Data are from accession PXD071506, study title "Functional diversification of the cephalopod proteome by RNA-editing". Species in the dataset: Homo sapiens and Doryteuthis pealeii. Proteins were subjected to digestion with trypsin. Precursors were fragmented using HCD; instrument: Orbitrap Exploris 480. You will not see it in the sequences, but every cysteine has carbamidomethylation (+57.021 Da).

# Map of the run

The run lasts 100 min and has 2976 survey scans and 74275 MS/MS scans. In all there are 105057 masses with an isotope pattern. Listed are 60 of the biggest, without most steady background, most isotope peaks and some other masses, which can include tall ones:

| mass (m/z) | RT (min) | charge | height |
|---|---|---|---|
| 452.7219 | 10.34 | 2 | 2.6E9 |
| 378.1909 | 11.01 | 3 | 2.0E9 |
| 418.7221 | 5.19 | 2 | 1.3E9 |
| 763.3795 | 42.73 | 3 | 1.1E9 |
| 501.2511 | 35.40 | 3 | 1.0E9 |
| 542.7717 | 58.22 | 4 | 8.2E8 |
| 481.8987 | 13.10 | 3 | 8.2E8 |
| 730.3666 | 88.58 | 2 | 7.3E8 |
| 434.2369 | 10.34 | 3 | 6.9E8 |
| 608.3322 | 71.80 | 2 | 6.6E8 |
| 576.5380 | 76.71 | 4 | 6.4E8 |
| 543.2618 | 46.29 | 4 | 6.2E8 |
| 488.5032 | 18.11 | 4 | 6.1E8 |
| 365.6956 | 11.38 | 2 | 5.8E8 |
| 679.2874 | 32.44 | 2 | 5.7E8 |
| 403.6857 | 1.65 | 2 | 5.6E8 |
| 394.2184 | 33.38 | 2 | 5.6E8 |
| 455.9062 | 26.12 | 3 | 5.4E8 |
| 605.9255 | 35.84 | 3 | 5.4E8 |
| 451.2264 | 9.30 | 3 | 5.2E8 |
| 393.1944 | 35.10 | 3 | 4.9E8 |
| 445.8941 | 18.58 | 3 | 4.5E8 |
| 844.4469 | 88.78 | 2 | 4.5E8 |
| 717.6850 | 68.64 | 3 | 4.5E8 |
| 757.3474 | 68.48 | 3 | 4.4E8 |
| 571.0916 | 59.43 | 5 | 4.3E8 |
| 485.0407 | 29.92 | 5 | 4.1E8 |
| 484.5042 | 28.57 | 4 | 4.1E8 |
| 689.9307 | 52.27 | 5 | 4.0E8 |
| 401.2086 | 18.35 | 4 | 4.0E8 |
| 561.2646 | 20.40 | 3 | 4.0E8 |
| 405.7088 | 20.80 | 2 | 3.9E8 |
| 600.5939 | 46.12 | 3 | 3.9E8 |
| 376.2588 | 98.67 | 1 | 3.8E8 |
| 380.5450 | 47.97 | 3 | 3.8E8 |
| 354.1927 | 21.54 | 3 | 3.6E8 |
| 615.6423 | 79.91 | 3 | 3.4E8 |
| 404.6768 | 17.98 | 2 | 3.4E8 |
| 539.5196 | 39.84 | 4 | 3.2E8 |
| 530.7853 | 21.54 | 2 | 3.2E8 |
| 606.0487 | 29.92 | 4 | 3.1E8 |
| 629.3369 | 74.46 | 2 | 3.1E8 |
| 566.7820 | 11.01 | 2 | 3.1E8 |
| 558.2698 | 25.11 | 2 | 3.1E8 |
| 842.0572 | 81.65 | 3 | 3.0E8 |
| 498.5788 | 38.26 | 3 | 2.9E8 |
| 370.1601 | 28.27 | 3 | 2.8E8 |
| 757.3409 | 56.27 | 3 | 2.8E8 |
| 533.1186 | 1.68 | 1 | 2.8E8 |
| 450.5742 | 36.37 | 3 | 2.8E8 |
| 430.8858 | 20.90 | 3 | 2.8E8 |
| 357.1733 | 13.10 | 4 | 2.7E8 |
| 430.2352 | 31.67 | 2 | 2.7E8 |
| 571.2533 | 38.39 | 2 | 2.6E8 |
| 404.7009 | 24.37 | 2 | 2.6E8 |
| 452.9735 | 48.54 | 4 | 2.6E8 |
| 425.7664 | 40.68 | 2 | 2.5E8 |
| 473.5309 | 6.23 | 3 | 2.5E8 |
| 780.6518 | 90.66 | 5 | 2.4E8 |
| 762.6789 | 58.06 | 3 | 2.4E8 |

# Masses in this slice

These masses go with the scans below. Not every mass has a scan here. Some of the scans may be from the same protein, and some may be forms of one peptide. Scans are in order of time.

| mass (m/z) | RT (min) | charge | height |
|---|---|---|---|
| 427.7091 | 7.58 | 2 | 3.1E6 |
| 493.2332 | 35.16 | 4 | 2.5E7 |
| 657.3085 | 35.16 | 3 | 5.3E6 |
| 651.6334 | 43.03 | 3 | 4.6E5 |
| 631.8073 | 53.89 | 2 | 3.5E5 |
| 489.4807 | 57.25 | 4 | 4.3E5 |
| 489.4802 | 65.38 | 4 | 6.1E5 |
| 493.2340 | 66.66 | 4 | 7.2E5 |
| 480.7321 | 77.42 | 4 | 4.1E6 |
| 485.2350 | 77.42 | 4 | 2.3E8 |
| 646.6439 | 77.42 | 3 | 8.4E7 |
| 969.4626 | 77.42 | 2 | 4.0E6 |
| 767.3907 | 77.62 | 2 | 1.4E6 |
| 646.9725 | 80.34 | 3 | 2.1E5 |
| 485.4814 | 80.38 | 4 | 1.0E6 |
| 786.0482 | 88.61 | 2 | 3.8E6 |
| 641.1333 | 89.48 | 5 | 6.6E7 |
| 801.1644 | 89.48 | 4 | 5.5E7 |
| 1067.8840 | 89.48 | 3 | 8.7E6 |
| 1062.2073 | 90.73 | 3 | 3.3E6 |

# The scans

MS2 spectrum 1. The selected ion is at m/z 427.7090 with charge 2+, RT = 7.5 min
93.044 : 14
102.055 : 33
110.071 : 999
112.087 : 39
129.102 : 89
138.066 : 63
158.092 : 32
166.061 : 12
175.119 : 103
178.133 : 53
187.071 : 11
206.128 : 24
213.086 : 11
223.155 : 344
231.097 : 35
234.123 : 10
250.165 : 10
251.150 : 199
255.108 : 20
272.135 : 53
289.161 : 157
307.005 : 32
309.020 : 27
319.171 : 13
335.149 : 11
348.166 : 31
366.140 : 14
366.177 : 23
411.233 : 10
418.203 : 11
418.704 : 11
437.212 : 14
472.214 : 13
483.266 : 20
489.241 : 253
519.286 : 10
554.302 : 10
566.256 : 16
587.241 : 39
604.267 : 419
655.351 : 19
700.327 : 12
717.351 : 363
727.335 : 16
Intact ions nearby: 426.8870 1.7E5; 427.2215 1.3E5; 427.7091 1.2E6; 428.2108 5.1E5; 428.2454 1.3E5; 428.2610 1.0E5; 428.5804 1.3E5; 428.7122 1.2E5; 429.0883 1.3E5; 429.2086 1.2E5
Matched peaks:
mz,ion
175.119,y1 +R
289.161,y2 +N
418.203,y3 +E
489.241,y4 +A
604.267,y5 +D
717.351,y6 +L
251.150,b2 +HL
366.177,b3 +D
437.212,b4 +A
566.256,b5 +E
158.092,y1-NH3
272.135,y2-NH3
472.214,y4-NH3
587.241,y5-NH3
700.327,y6-NH3
348.166,b3-H2O
223.155,a2
418.704,precursor-H2O^2+
187.071,int. DA
102.055,Imm-E
110.071,Imm-H
112.087,Imm-R-NH3
Best hit: HLDAENR
Match probability: 0.99
Other contenders: none
Source protein: 70 kDa neurofilament protein (Q01241, Doryteuthis pealeii)

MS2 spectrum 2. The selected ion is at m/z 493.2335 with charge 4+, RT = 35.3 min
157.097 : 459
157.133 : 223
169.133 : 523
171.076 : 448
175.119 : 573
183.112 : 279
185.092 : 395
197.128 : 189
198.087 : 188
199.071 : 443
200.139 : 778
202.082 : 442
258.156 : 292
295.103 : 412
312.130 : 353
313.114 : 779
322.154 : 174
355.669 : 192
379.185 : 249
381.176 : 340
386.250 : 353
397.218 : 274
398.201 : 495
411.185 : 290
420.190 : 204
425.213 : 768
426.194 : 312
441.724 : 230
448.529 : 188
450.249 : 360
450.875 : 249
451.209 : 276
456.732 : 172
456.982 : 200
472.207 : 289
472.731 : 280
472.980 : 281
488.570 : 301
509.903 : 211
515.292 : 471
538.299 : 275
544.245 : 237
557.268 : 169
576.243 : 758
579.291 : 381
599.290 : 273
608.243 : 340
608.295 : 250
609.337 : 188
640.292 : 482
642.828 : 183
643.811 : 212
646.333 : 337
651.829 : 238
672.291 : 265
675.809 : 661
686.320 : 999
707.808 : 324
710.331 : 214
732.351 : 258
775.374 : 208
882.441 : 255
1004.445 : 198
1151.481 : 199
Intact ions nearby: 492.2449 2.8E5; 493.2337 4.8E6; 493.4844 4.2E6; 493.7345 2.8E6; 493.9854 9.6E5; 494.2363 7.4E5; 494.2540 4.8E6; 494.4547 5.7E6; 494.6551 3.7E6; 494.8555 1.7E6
Matched peaks:
mz,ion
175.119,y1 +R
322.154,y2 +M(ox)
450.249,y3 +K
579.291,y4 +E
710.331,y5 +M
355.669,y5^2+
420.190,y6^2+ +E
608.243,y9^2+ +M(ox)ND
672.291,y10^2+ +K
448.529,y10^3+
707.808,y11^2+ +A
472.207,y11^3+
509.903,y12^3+ +L
258.156,y2-CH4SO
386.250,y3-CH4SO
515.292,y4-CH4SO
646.333,y5-CH4SO
775.374,y6-CH4SO
411.185,y6-H2O^2+
1004.445,y8-CH4SO
1151.481,y9-CH4SO
576.243,y9-CH4SO^2+
640.292,y10-CH4SO^2+
675.809,y11-CH4SO^2+
198.087,b2-H2O
199.071,b2-NH3
312.130,b3-H2O
313.114,b3-NH3
425.213,b4-H2O
426.194,b4-NH3
538.299,b5-H2O
609.337,b6-H2O
557.268,b10-H2O^2+
Best hit: QSNILAKM(ox)NDEMEKM(ox)R
Match probability: 0.99
Other contenders: none
Source protein: 70 kDa neurofilament protein (Q01241, Doryteuthis pealeii)

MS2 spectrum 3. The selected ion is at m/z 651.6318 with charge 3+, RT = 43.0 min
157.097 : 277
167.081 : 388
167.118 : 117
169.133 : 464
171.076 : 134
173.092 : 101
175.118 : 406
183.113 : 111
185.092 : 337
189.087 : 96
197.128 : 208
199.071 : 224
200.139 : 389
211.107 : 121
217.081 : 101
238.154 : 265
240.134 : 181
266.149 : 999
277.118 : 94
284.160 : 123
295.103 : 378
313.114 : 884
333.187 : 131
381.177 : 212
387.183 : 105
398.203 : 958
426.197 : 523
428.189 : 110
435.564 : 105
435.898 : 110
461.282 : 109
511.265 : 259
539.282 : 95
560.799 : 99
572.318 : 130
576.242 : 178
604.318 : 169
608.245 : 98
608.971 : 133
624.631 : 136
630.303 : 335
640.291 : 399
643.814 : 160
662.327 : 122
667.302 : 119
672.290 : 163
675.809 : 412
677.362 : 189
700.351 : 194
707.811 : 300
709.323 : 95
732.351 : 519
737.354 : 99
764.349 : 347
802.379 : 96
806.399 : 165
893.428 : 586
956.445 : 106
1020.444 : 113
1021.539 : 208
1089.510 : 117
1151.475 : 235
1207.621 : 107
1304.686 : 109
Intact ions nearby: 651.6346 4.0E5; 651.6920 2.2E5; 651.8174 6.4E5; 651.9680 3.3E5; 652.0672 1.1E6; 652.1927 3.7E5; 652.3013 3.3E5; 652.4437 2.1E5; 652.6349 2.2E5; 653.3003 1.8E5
Against scan 2, this peptide measures about 17.03 Da lighter. The peaks in common include scan 2's y1, y9^2+, y10^2+ and y11^2+.
Matched peaks:
mz,ion
175.118,y1 +R
428.189,y6^2+
608.245,y9^2+ +MND
672.290,y10^2+ +K
707.811,y11^2+ +A
764.349,y12^2+ +L
199.071,b2 +(pyro)-QS
313.114,b3 +N
426.197,b4 +I
539.282,b5 +L
662.327,y5-CH4SO
1020.444,y8-CH4SO
1151.475,y9-CH4SO
576.242,y9-CH4SO^2+
640.291,y10-CH4SO^2+
675.809,y11-CH4SO^2+
732.351,y12-CH4SO^2+
295.103,b3-H2O
171.076,a2
398.203,a4
630.303,precursor-CH4SO^3+
Best hit: (pyro)-QSNILAKMNDEM(ox)EKM(ox)R
Match probability: 0.65
Other contenders: (pyro)-QSNILAKM(ox)NDEM(ox)EKMR - 0.25; (pyro)-QSNILAKM(ox)NDEMEKM(ox)R - 0.05
Source protein: 70 kDa neurofilament protein (Q01241, Doryteuthis pealeii)

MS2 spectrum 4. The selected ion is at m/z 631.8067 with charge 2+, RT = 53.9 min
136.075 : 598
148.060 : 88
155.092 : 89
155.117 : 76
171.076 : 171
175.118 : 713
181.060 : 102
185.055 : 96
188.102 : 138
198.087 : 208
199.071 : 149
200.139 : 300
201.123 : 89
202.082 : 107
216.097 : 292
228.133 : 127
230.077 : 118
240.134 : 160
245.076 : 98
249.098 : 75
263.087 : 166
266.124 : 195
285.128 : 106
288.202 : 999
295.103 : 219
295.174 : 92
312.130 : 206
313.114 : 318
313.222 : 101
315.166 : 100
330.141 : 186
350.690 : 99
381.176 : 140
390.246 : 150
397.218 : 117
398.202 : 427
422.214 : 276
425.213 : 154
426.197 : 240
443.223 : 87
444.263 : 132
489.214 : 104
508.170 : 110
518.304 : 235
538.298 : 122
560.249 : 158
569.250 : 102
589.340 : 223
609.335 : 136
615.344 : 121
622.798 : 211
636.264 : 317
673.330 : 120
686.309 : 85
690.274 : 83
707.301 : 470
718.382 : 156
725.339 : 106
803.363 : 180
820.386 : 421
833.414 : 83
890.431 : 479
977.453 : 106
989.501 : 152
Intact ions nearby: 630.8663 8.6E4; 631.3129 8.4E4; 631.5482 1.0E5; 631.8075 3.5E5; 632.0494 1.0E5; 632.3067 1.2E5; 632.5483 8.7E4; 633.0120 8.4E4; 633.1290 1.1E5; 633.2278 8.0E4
Matched peaks:
mz,ion
148.060,y1 +E
263.087,y2 +D
508.170,y4 +MN
636.264,y5 +K
707.301,y6 +A
820.386,y7 +L
216.097,b2 +QS
330.141,b3 +N
443.223,b4 +I
245.076,y2-H2O
690.274,y6-NH3
803.363,y7-NH3
198.087,b2-H2O
199.071,b2-NH3
312.130,b3-H2O
313.114,b3-NH3
425.213,b4-H2O
426.197,b4-NH3
538.298,b5-H2O
609.335,b6-H2O
188.102,a2
622.798,precursor-H2O^2+
313.222,int. LAK
315.166,int. SNI
444.263,int. LAKM
489.214,int. KMND
Best hit: QSNILAKMNDE
Match probability: 0.99
Other contenders: none
Source protein: 70 kDa neurofilament protein (Q01241, Doryteuthis pealeii)

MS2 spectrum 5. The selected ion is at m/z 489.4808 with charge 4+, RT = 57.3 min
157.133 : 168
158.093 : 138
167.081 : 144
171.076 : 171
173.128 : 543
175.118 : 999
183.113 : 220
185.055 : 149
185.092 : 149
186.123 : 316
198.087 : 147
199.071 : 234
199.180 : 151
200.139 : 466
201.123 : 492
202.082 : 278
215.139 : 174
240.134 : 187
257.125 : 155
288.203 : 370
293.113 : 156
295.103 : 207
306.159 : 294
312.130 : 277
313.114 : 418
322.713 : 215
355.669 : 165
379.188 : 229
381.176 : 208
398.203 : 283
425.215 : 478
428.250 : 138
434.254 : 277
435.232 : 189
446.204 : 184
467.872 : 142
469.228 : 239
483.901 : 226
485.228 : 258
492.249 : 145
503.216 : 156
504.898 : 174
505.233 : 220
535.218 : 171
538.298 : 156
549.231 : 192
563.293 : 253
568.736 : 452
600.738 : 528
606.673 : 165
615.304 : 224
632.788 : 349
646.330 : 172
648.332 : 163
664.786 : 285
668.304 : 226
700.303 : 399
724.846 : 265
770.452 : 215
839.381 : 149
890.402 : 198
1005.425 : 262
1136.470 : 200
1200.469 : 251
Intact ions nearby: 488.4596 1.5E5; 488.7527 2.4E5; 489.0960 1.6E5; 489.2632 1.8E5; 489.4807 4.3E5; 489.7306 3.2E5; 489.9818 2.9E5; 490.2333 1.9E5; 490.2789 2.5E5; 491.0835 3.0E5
Relative to scan 2, this peptide measures about 15.01 Da lighter. The peaks in common include scan 2's y1 and y5^2+. Moved by the same mass, divided by the ion's charge: that scan's y9^2+ to 600.738, y10^2+ to 664.786, y11^2+ to 700.303, y12^3+ to 504.898.
Matched peaks:
mz,ion
175.118,y1 +R
306.159,y2 +M
434.254,y3 +K
563.293,y4 +E
355.669,y5^2+ +M(ox)
839.381,y6 +E
535.218,y8^2+ +N(deam)D
1200.469,y9 +M
600.738,y9^2+
664.786,y10^2+ +K
700.303,y11^2+ +A
504.898,y12^3+ +L
158.093,y1-NH3
646.330,y5-CH4SO
890.402,y7-CH4SO
1005.425,y8-CH4SO
503.216,y8-CH4SO^2+
1136.470,y9-CH4SO
568.736,y9-CH4SO^2+
632.788,y10-CH4SO^2+
668.304,y11-CH4SO^2+
198.087,b2-H2O
199.071,b2-NH3
312.130,b3-H2O
313.114,b3-NH3
425.215,b4-H2O
538.298,b5-H2O
435.232,b8-NH3^2+
492.249,b9-H2O^2+
485.228,precursor-NH3^4+
428.250,int. SNIL
446.204,int. AKMN(deam)
505.233,y12^3+ isotope
Best hit: QSNILAKMN(deam)DEM(ox)EKMR
Match probability: 0.95
Other contenders: none
Source protein: 70 kDa neurofilament protein (Q01241, Doryteuthis pealeii)

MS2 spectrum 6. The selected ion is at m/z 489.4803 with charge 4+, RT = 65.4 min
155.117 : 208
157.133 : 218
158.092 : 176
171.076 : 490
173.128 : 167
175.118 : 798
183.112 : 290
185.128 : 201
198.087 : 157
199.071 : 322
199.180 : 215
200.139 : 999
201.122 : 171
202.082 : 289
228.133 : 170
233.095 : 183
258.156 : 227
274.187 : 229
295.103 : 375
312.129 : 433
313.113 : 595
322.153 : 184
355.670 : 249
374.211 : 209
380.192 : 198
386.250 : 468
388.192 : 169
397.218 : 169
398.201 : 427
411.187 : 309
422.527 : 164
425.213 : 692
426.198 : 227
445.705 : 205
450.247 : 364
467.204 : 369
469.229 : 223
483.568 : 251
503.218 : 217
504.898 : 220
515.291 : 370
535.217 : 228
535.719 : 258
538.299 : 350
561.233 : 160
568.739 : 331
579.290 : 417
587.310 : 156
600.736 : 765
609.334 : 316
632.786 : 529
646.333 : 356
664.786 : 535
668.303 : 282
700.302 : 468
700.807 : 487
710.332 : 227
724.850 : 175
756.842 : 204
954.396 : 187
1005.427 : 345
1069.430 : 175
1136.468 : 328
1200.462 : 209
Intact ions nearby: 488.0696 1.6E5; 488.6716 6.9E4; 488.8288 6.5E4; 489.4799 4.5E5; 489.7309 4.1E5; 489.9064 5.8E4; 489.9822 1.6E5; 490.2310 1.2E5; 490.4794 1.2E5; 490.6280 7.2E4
Same precursor as scan 5, but 8 min later. A modification may sit on another residue here, which would move the fragments between the two sites. The peaks in common include scan 5's y1, y5^2+, y8^2+, y9, y9^2+, y10^2+, y11^2+ and y12^3+.
Matched peaks:
mz,ion
175.118,y1 +R
322.153,y2 +M(ox)
450.247,y3 +K
579.290,y4 +E
710.332,y5 +M
355.670,y5^2+
954.396,y7 +DE
1069.430,y8 +N(deam)
535.217,y8^2+
1200.462,y9 +M
600.736,y9^2+
664.786,y10^2+ +K
700.302,y11^2+ +A
467.204,y11^3+
756.842,y12^2+ +L
504.898,y12^3+
158.092,y1-NH3
258.156,y2-CH4SO
386.250,y3-CH4SO
515.291,y4-CH4SO
646.333,y5-CH4SO
411.187,y6-H2O^2+
1005.427,y8-CH4SO
503.218,y8-CH4SO^2+
1136.468,y9-CH4SO
568.739,y9-CH4SO^2+
632.786,y10-CH4SO^2+
668.303,y11-CH4SO^2+
724.850,y12-CH4SO^2+
198.087,b2-H2O
199.071,b2-NH3
312.129,b3-H2O
313.113,b3-NH3
425.213,b4-H2O
426.198,b4-NH3
538.299,b5-H2O
609.334,b6-H2O
157.133,int. LA-CO
185.128,int. LA
200.139,int. AK
202.082,int. SN
228.133,int. NI
535.719,y8^2+ isotope
700.807,y11^2+ isotope
Best hit: QSNILAKMN(deam)DEMEKM(ox)R
Match probability: 0.99
Other contenders: none
Source protein: 70 kDa neurofilament protein (Q01241, Doryteuthis pealeii)

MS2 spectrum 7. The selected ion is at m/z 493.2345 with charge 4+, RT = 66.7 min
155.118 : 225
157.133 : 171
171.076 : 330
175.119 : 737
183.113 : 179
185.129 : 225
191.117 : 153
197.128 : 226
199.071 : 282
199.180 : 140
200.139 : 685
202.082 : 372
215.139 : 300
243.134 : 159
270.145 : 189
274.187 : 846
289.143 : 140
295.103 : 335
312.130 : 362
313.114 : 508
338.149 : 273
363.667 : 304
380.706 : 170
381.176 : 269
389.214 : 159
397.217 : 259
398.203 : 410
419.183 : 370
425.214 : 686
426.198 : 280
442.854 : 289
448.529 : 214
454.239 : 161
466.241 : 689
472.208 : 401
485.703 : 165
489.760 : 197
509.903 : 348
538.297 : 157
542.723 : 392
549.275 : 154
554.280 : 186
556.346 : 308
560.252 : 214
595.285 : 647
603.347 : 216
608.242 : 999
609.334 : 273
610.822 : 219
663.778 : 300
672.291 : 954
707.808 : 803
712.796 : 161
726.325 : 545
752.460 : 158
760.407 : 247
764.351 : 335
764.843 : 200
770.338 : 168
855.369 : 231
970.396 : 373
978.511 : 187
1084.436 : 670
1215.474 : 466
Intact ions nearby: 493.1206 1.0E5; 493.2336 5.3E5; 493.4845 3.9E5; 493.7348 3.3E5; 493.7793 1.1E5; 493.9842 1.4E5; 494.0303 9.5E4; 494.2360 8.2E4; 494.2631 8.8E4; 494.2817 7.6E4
The same precursor as scan 2, but 31 min later. A modification may sit on another residue here, which would move the fragments between the two sites. Recurring here: scan 2's y1, y9^2+, y10^2+, y10^3+, y11^2+, y11^3+ and y12^3+.
Matched peaks:
mz,ion
175.119,y1 +R
726.325,y5
363.667,y5^2+
855.369,y6 +E
970.396,y7 +D
485.703,y7^2+
1084.436,y8 +N
542.723,y8^2+
1215.474,y9 +M
608.242,y9^2+
672.291,y10^2+ +K
448.529,y10^3+
707.808,y11^2+ +A
472.208,y11^3+
764.351,y12^2+ +L
509.903,y12^3+
419.183,y6-H2O^2+
663.778,y10-NH3^2+
199.071,b2-NH3
312.130,b3-H2O
313.114,b3-NH3
425.214,b4-H2O
426.198,b4-NH3
538.297,b5-H2O
609.334,b6-H2O
549.275,b10-H2O^2+
157.133,int. LA-CO
185.129,int. LA
200.139,int. AK
202.082,int. SN
Best hit: QSNILAKMNDEM(ox)EKM(ox)R
Match probability: 0.99
Other contenders: none
Source protein: 70 kDa neurofilament protein (Q01241, Doryteuthis pealeii)

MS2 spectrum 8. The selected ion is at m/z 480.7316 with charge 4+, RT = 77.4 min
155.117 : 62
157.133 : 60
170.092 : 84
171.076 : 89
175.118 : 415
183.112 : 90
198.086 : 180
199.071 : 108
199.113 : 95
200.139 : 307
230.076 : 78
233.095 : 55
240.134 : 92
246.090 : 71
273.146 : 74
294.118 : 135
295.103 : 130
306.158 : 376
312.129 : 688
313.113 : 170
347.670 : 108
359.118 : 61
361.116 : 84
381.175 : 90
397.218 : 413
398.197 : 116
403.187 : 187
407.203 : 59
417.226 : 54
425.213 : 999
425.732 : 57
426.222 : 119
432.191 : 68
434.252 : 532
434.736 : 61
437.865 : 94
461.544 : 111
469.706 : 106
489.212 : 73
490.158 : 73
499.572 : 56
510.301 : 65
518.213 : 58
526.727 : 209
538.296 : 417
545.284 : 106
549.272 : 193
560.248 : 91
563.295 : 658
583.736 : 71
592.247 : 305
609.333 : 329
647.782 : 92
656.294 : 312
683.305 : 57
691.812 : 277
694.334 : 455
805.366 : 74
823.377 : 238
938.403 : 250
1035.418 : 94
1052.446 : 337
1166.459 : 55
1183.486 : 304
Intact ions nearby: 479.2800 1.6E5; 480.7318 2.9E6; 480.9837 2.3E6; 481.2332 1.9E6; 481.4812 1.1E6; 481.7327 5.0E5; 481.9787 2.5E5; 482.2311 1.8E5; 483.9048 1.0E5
Relative to scan 5, this peptide measures about 35.00 Da lighter. The peaks in common include scan 5's y1, y2, y3 and y4.
Matched peaks:
mz,ion
175.118,y1 +R
306.158,y2 +M
434.252,y3 +K
563.295,y4 +E
694.334,y5 +M
347.670,y5^2+
823.377,y6 +E
938.403,y7 +D
469.706,y7^2+
1052.446,y8 +N
526.727,y8^2+
1183.486,y9 +M
592.247,y9^2+
656.294,y10^2+ +K
437.865,y10^3+
691.812,y11^2+ +A
461.544,y11^3+
198.086,b2 +QS(-h2o)
312.129,b3 +N
425.213,b4 +I
538.296,b5 +L
609.333,b6 +A
434.736,b8^2+ +KM
549.272,b10^2+ +ND
417.226,y3-NH3
545.284,y4-H2O
273.146,y4-H2O^2+
805.366,y6-H2O
403.187,y6-H2O^2+
1035.418,y8-NH3
518.213,y8-NH3^2+
1166.459,y9-NH3
583.736,y9-NH3^2+
647.782,y10-NH3^2+
683.305,y11-NH3^2+
294.118,b3-H2O
295.103,b3-NH3
407.203,b4-H2O
425.732,b8-H2O^2+
426.222,b8-NH3^2+
170.092,a2
397.218,a4
510.301,a5
200.139,int. AK
230.076,int. ND
246.090,int. MN
359.118,int. NDE
361.116,int. MND
489.212,int. KMND
490.158,int. MNDE
Best hit: QS(-h2o)NILAKMNDEMEKMR
Match probability: 0.80
Other contenders: none
Source protein: 70 kDa neurofilament protein (Q01241, Doryteuthis pealeii), if the peptide is right

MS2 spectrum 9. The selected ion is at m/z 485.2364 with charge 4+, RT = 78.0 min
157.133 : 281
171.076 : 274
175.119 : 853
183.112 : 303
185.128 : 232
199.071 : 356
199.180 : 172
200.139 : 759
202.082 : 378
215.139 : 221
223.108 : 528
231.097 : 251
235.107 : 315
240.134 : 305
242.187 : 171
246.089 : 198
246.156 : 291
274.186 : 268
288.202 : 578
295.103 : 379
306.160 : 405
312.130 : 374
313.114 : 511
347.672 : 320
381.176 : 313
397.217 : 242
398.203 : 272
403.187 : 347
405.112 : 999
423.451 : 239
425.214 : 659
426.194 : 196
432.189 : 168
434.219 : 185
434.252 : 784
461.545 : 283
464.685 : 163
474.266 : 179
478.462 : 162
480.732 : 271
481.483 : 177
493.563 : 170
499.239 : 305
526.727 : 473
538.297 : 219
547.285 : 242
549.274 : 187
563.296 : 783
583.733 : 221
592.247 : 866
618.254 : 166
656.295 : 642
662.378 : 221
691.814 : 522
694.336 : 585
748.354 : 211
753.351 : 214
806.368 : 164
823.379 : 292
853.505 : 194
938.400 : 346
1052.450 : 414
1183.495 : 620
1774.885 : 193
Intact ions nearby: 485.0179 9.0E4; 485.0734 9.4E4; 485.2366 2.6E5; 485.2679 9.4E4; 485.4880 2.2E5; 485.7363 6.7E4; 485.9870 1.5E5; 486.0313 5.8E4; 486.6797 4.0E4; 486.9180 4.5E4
Relative to scan 2, the neutral mass is about 31.99 Da lighter. Shared peaks include scan 2's y1. Moved by the same mass, divided by the ion's charge: that scan's y9^2+ to 592.247, y10^2+ to 656.295, y11^2+ to 691.814, y11^3+ to 461.545, y12^3+ to 499.239.
Matched peaks:
mz,ion
175.119,y1 +R
306.160,y2 +M
434.252,y3 +K
563.296,y4 +E
694.336,y5 +M
347.672,y5^2+
823.379,y6 +E
938.400,y7 +D
1052.450,y8 +N
526.727,y8^2+
1183.495,y9 +M
592.247,y9^2+
656.295,y10^2+ +K
691.814,y11^2+ +A
461.545,y11^3+
748.354,y12^2+ +L
499.239,y12^3+
403.187,y6-H2O^2+
583.733,y9-NH3^2+
199.071,b2-NH3
312.130,b3-H2O
313.114,b3-NH3
425.214,b4-H2O
426.194,b4-NH3
538.297,b5-H2O
549.274,b10-H2O^2+
480.732,precursor-H2O^4+
157.133,int. LA-CO
185.128,int. LA
200.139,int. AK
202.082,int. SN
246.089,int. MN
Best hit: QSNILAKMNDEMEKMR
Match probability: 0.99
Other contenders: none
Source protein: 70 kDa neurofilament protein (Q01241, Doryteuthis pealeii)

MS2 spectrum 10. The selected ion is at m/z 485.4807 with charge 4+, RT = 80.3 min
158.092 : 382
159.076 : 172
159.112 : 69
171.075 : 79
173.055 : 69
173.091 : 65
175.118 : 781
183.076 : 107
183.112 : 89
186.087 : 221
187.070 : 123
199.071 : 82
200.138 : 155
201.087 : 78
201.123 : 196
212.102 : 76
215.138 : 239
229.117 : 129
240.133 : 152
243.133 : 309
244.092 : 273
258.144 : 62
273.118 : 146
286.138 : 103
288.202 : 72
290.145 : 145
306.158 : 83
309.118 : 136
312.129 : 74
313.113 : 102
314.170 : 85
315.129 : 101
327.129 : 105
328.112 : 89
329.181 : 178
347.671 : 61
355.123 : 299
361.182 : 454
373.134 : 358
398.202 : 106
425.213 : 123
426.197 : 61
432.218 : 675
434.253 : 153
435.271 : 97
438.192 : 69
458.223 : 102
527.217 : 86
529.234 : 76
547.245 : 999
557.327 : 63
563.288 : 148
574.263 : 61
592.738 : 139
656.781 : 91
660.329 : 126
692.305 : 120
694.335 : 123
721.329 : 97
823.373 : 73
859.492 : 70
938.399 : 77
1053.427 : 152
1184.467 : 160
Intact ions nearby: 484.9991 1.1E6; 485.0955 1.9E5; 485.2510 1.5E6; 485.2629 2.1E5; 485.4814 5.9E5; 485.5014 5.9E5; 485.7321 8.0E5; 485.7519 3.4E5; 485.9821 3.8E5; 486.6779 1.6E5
Relative to scan 9, this peptide measures about 0.98 Da heavier. Shared peaks include that scan's y1, y2, y3, y4, y5, y5^2+, y6 and y7. Shifted by that mass, divided by the ion's charge: that scan's y8 to 1053.427, y8^2+ to 527.217, y9 to 1184.467, y9^2+ to 592.738, y10^2+ to 656.781.
Matched peaks:
mz,ion
175.118,y1 +R
306.158,y2 +M
434.253,y3 +K
563.288,y4 +E
694.335,y5 +M
347.671,y5^2+
823.373,y6 +E
938.399,y7 +D
1053.427,y8 +N(deam)
527.217,y8^2+
1184.467,y9 +M
592.738,y9^2+
656.781,y10^2+ +K
438.192,y10^3+
692.305,y11^2+ +A
158.092,y1-NH3
199.071,b2-NH3
312.129,b3-H2O
313.113,b3-NH3
425.213,b4-H2O
426.197,b4-NH3
Best hit: QSNILAKMN(deam)DEMEKMR
Match probability: 0.99
Other contenders: none
Source protein: 70 kDa neurofilament protein (Q01241, Doryteuthis pealeii)

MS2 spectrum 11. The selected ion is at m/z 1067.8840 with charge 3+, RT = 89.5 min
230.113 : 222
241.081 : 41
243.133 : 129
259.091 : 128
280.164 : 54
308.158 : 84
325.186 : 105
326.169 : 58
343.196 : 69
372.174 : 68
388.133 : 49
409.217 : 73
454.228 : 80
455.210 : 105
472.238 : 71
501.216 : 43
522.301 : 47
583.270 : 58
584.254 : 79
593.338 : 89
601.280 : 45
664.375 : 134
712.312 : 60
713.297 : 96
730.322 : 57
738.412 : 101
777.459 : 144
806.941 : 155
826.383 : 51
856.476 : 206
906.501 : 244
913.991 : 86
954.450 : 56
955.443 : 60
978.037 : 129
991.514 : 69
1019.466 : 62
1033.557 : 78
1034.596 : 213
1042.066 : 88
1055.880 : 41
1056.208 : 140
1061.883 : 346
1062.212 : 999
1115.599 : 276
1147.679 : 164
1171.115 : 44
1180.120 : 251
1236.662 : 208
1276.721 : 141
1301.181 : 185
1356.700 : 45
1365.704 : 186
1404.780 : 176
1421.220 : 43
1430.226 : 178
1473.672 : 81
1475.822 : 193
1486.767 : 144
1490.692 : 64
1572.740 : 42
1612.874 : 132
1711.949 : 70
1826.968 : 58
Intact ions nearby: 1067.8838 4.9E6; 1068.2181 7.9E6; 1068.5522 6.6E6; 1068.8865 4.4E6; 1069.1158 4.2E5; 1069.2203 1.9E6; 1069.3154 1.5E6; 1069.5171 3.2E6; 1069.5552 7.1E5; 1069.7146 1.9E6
Matched peaks:
mz,ion
409.217,y3 +AYR
522.301,y4 +L
593.338,y5 +A
664.375,y6 +A
777.459,y7 +L
906.501,y8 +E
1034.596,y9 +K
1147.679,y10 +L
1276.721,y11 +E
1404.780,y12 +Q
1475.822,y13 +A
738.412,y13^2+
1612.874,y14 +H
806.941,y14^2+
1711.949,y15 +V
856.476,y15^2+
1826.968,y16 +D
913.991,y16^2+
978.037,y17^2+ +K
1042.066,y18^2+ +Q
1115.599,y19^2+ +F
1180.120,y20^2+ +E
1236.662,y21^2+ +L
1301.181,y22^2+ +E
1365.704,y23^2+ +E
1430.226,y24^2+ +E
1486.767,y25^2+ +L
991.514,y25^3+
230.113,b2 +QT
343.196,b3 +L
472.238,b4 +E
601.280,b5 +E
730.322,b6 +E
1490.692,b12
1033.557,y18-NH3^2+
1171.115,y20-H2O^2+
1356.700,y23-H2O^2+
1421.220,y24-H2O^2+
325.186,b3-H2O
326.169,b3-NH3
454.228,b4-H2O
455.210,b4-NH3
583.270,b5-H2O
584.254,b5-NH3
712.312,b6-H2O
713.297,b6-NH3
826.383,b7-NH3
1473.672,b12-NH3
1572.740,b13-NH3
1019.466,b17-NH3^2+
1061.883,precursor-H2O^3+
1062.212,precursor-NH3^3+
241.081,int. EE-H2O
243.133,int. LE
259.091,int. EE
372.174,int. LEE
388.133,int. EEE
501.216,int. LEEE
Best hit: QTLEEELEFQKDVHAQELKELAALAYR
Match probability: 0.99
Other contenders: none
Source protein: 70 kDa neurofilament protein (Q01241, Doryteuthis pealeii)

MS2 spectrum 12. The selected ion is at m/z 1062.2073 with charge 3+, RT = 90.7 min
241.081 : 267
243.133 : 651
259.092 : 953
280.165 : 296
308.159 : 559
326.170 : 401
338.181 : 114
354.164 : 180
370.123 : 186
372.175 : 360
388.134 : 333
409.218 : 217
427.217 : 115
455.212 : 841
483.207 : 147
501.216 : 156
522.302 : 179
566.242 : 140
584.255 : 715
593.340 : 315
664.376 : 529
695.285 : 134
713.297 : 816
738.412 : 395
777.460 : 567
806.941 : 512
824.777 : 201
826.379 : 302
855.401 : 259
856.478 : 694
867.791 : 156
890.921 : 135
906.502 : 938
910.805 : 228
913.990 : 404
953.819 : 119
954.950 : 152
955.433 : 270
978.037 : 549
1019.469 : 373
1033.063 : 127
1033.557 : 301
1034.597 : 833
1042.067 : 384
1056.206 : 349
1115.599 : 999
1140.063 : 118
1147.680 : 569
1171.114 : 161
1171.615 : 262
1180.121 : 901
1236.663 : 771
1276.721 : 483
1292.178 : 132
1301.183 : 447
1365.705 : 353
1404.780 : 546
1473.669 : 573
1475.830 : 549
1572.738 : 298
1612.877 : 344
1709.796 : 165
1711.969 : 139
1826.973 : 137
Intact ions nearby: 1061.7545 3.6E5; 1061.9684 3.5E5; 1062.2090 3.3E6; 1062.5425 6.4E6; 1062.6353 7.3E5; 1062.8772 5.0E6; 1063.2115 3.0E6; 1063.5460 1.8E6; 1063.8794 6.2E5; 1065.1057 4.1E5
Compared with scan 11, the neutral mass is about 17.03 Da lighter. Recurring here: scan 11's y16^2+, y17^2+, y18^2+, y19^2+, y20^2+, y21^2+, y22^2+ and y23^2+. Shifted by that mass: scan 11's b3 to 326.170, b4 to 455.212, b5 to 584.255, b6 to 713.297, b12 to 1473.669.
Matched peaks:
mz,ion
338.181,y2 +YR
409.218,y3 +A
522.302,y4 +L
593.340,y5 +A
664.376,y6 +A
777.460,y7 +L
906.502,y8 +E
1034.597,y9 +K
1147.680,y10 +L
1276.721,y11 +E
1404.780,y12 +Q
1475.830,y13 +A
738.412,y13^2+
1612.877,y14 +H
806.941,y14^2+
856.478,y15^2+ +V
1826.973,y16 +D
913.990,y16^2+
978.037,y17^2+ +K
1042.067,y18^2+ +Q
1115.599,y19^2+ +F
1180.121,y20^2+ +E
1236.663,y21^2+ +L
1301.183,y22^2+ +E
1365.705,y23^2+ +E
953.819,y24^3+ +E
326.170,b3 +(pyro)-QTL
455.212,b4 +E
584.255,b5 +E
713.297,b6 +E
826.379,b7 +L
1473.669,b12
1572.738,b13 +V
1709.796,b14 +H
855.401,b14^2+
890.921,b15^2+ +A
954.950,b16^2+ +Q
1019.469,b17^2+ +E
1140.063,b19^2+ +LK
1033.063,y18-H2O^2+
1033.557,y18-NH3^2+
1171.114,y20-H2O^2+
1171.615,y20-NH3^2+
1292.178,y22-H2O^2+
308.159,b3-H2O
566.242,b5-H2O
695.285,b6-H2O
427.217,a4
1056.206,precursor-H2O^3+
241.081,int. EE-H2O
243.133,int. LE
259.092,int. EE
354.164,int. LEE-H2O
370.123,int. EEE-H2O
372.175,int. LEE
388.134,int. EEE
501.216,int. LEEE
Best hit: (pyro)-QTLEEELEFQKDVHAQELKELAALAYR
Match probability: 0.99
Other contenders: none
Source protein: 70 kDa neurofilament protein (Q01241, Doryteuthis pealeii)

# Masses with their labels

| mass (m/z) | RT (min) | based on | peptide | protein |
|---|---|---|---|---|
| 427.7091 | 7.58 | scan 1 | HLDAENR | 70 kDa neurofilament protein (Q01241) |
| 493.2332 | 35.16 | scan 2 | QSNILAKM(ox)NDEMEKM(ox)R | 70 kDa neurofilament protein (Q01241) |
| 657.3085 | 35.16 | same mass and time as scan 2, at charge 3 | QSNILAKM(ox)NDEMEKM(ox)R | 70 kDa neurofilament protein (Q01241) |
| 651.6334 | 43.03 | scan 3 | (pyro)-QSNILAKMNDEM(ox)EKM(ox)R (site uncertain) | 70 kDa neurofilament protein (Q01241) |
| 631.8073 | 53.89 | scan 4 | QSNILAKMNDE | 70 kDa neurofilament protein (Q01241) |
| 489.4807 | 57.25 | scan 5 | QSNILAKMN(deam)DEM(ox)EKMR | 70 kDa neurofilament protein (Q01241) |
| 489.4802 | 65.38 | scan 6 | QSNILAKMN(deam)DEMEKM(ox)R | 70 kDa neurofilament protein (Q01241) |
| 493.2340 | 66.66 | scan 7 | QSNILAKMNDEM(ox)EKM(ox)R | 70 kDa neurofilament protein (Q01241) |
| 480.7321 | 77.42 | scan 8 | QS(-h2o)NILAKMNDEMEKMR (uncertain) | 70 kDa neurofilament protein (Q01241), if the peptide is right |
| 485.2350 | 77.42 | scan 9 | QSNILAKMNDEMEKMR | 70 kDa neurofilament protein (Q01241) |
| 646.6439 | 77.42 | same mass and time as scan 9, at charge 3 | QSNILAKMNDEMEKMR | 70 kDa neurofilament protein (Q01241) |
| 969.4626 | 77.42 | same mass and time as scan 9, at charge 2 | QSNILAKMNDEMEKMR | 70 kDa neurofilament protein (Q01241) |
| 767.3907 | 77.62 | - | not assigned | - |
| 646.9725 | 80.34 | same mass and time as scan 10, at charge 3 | QSNILAKMN(deam)DEMEKMR | 70 kDa neurofilament protein (Q01241) |
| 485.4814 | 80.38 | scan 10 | QSNILAKMN(deam)DEMEKMR | 70 kDa neurofilament protein (Q01241) |
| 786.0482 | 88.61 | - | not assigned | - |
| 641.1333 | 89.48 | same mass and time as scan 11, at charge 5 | QTLEEELEFQKDVHAQELKELAALAYR | 70 kDa neurofilament protein (Q01241) |
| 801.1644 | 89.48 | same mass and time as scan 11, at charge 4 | QTLEEELEFQKDVHAQELKELAALAYR | 70 kDa neurofilament protein (Q01241) |
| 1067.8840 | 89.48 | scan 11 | QTLEEELEFQKDVHAQELKELAALAYR | 70 kDa neurofilament protein (Q01241) |
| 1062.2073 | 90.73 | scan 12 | (pyro)-QTLEEELEFQKDVHAQELKELAALAYR | 70 kDa neurofilament protein (Q01241) |

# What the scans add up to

- Scans 1, 2, 3, 4, 5, 6, 7, 9, 10, 11 and 12: 4 peptides of 70 kDa neurofilament protein (Q01241, Doryteuthis pealeii). These scans cover residues 230-245, 255-261 and 263-289 of its 615 residues. Scan 8 may belong here too.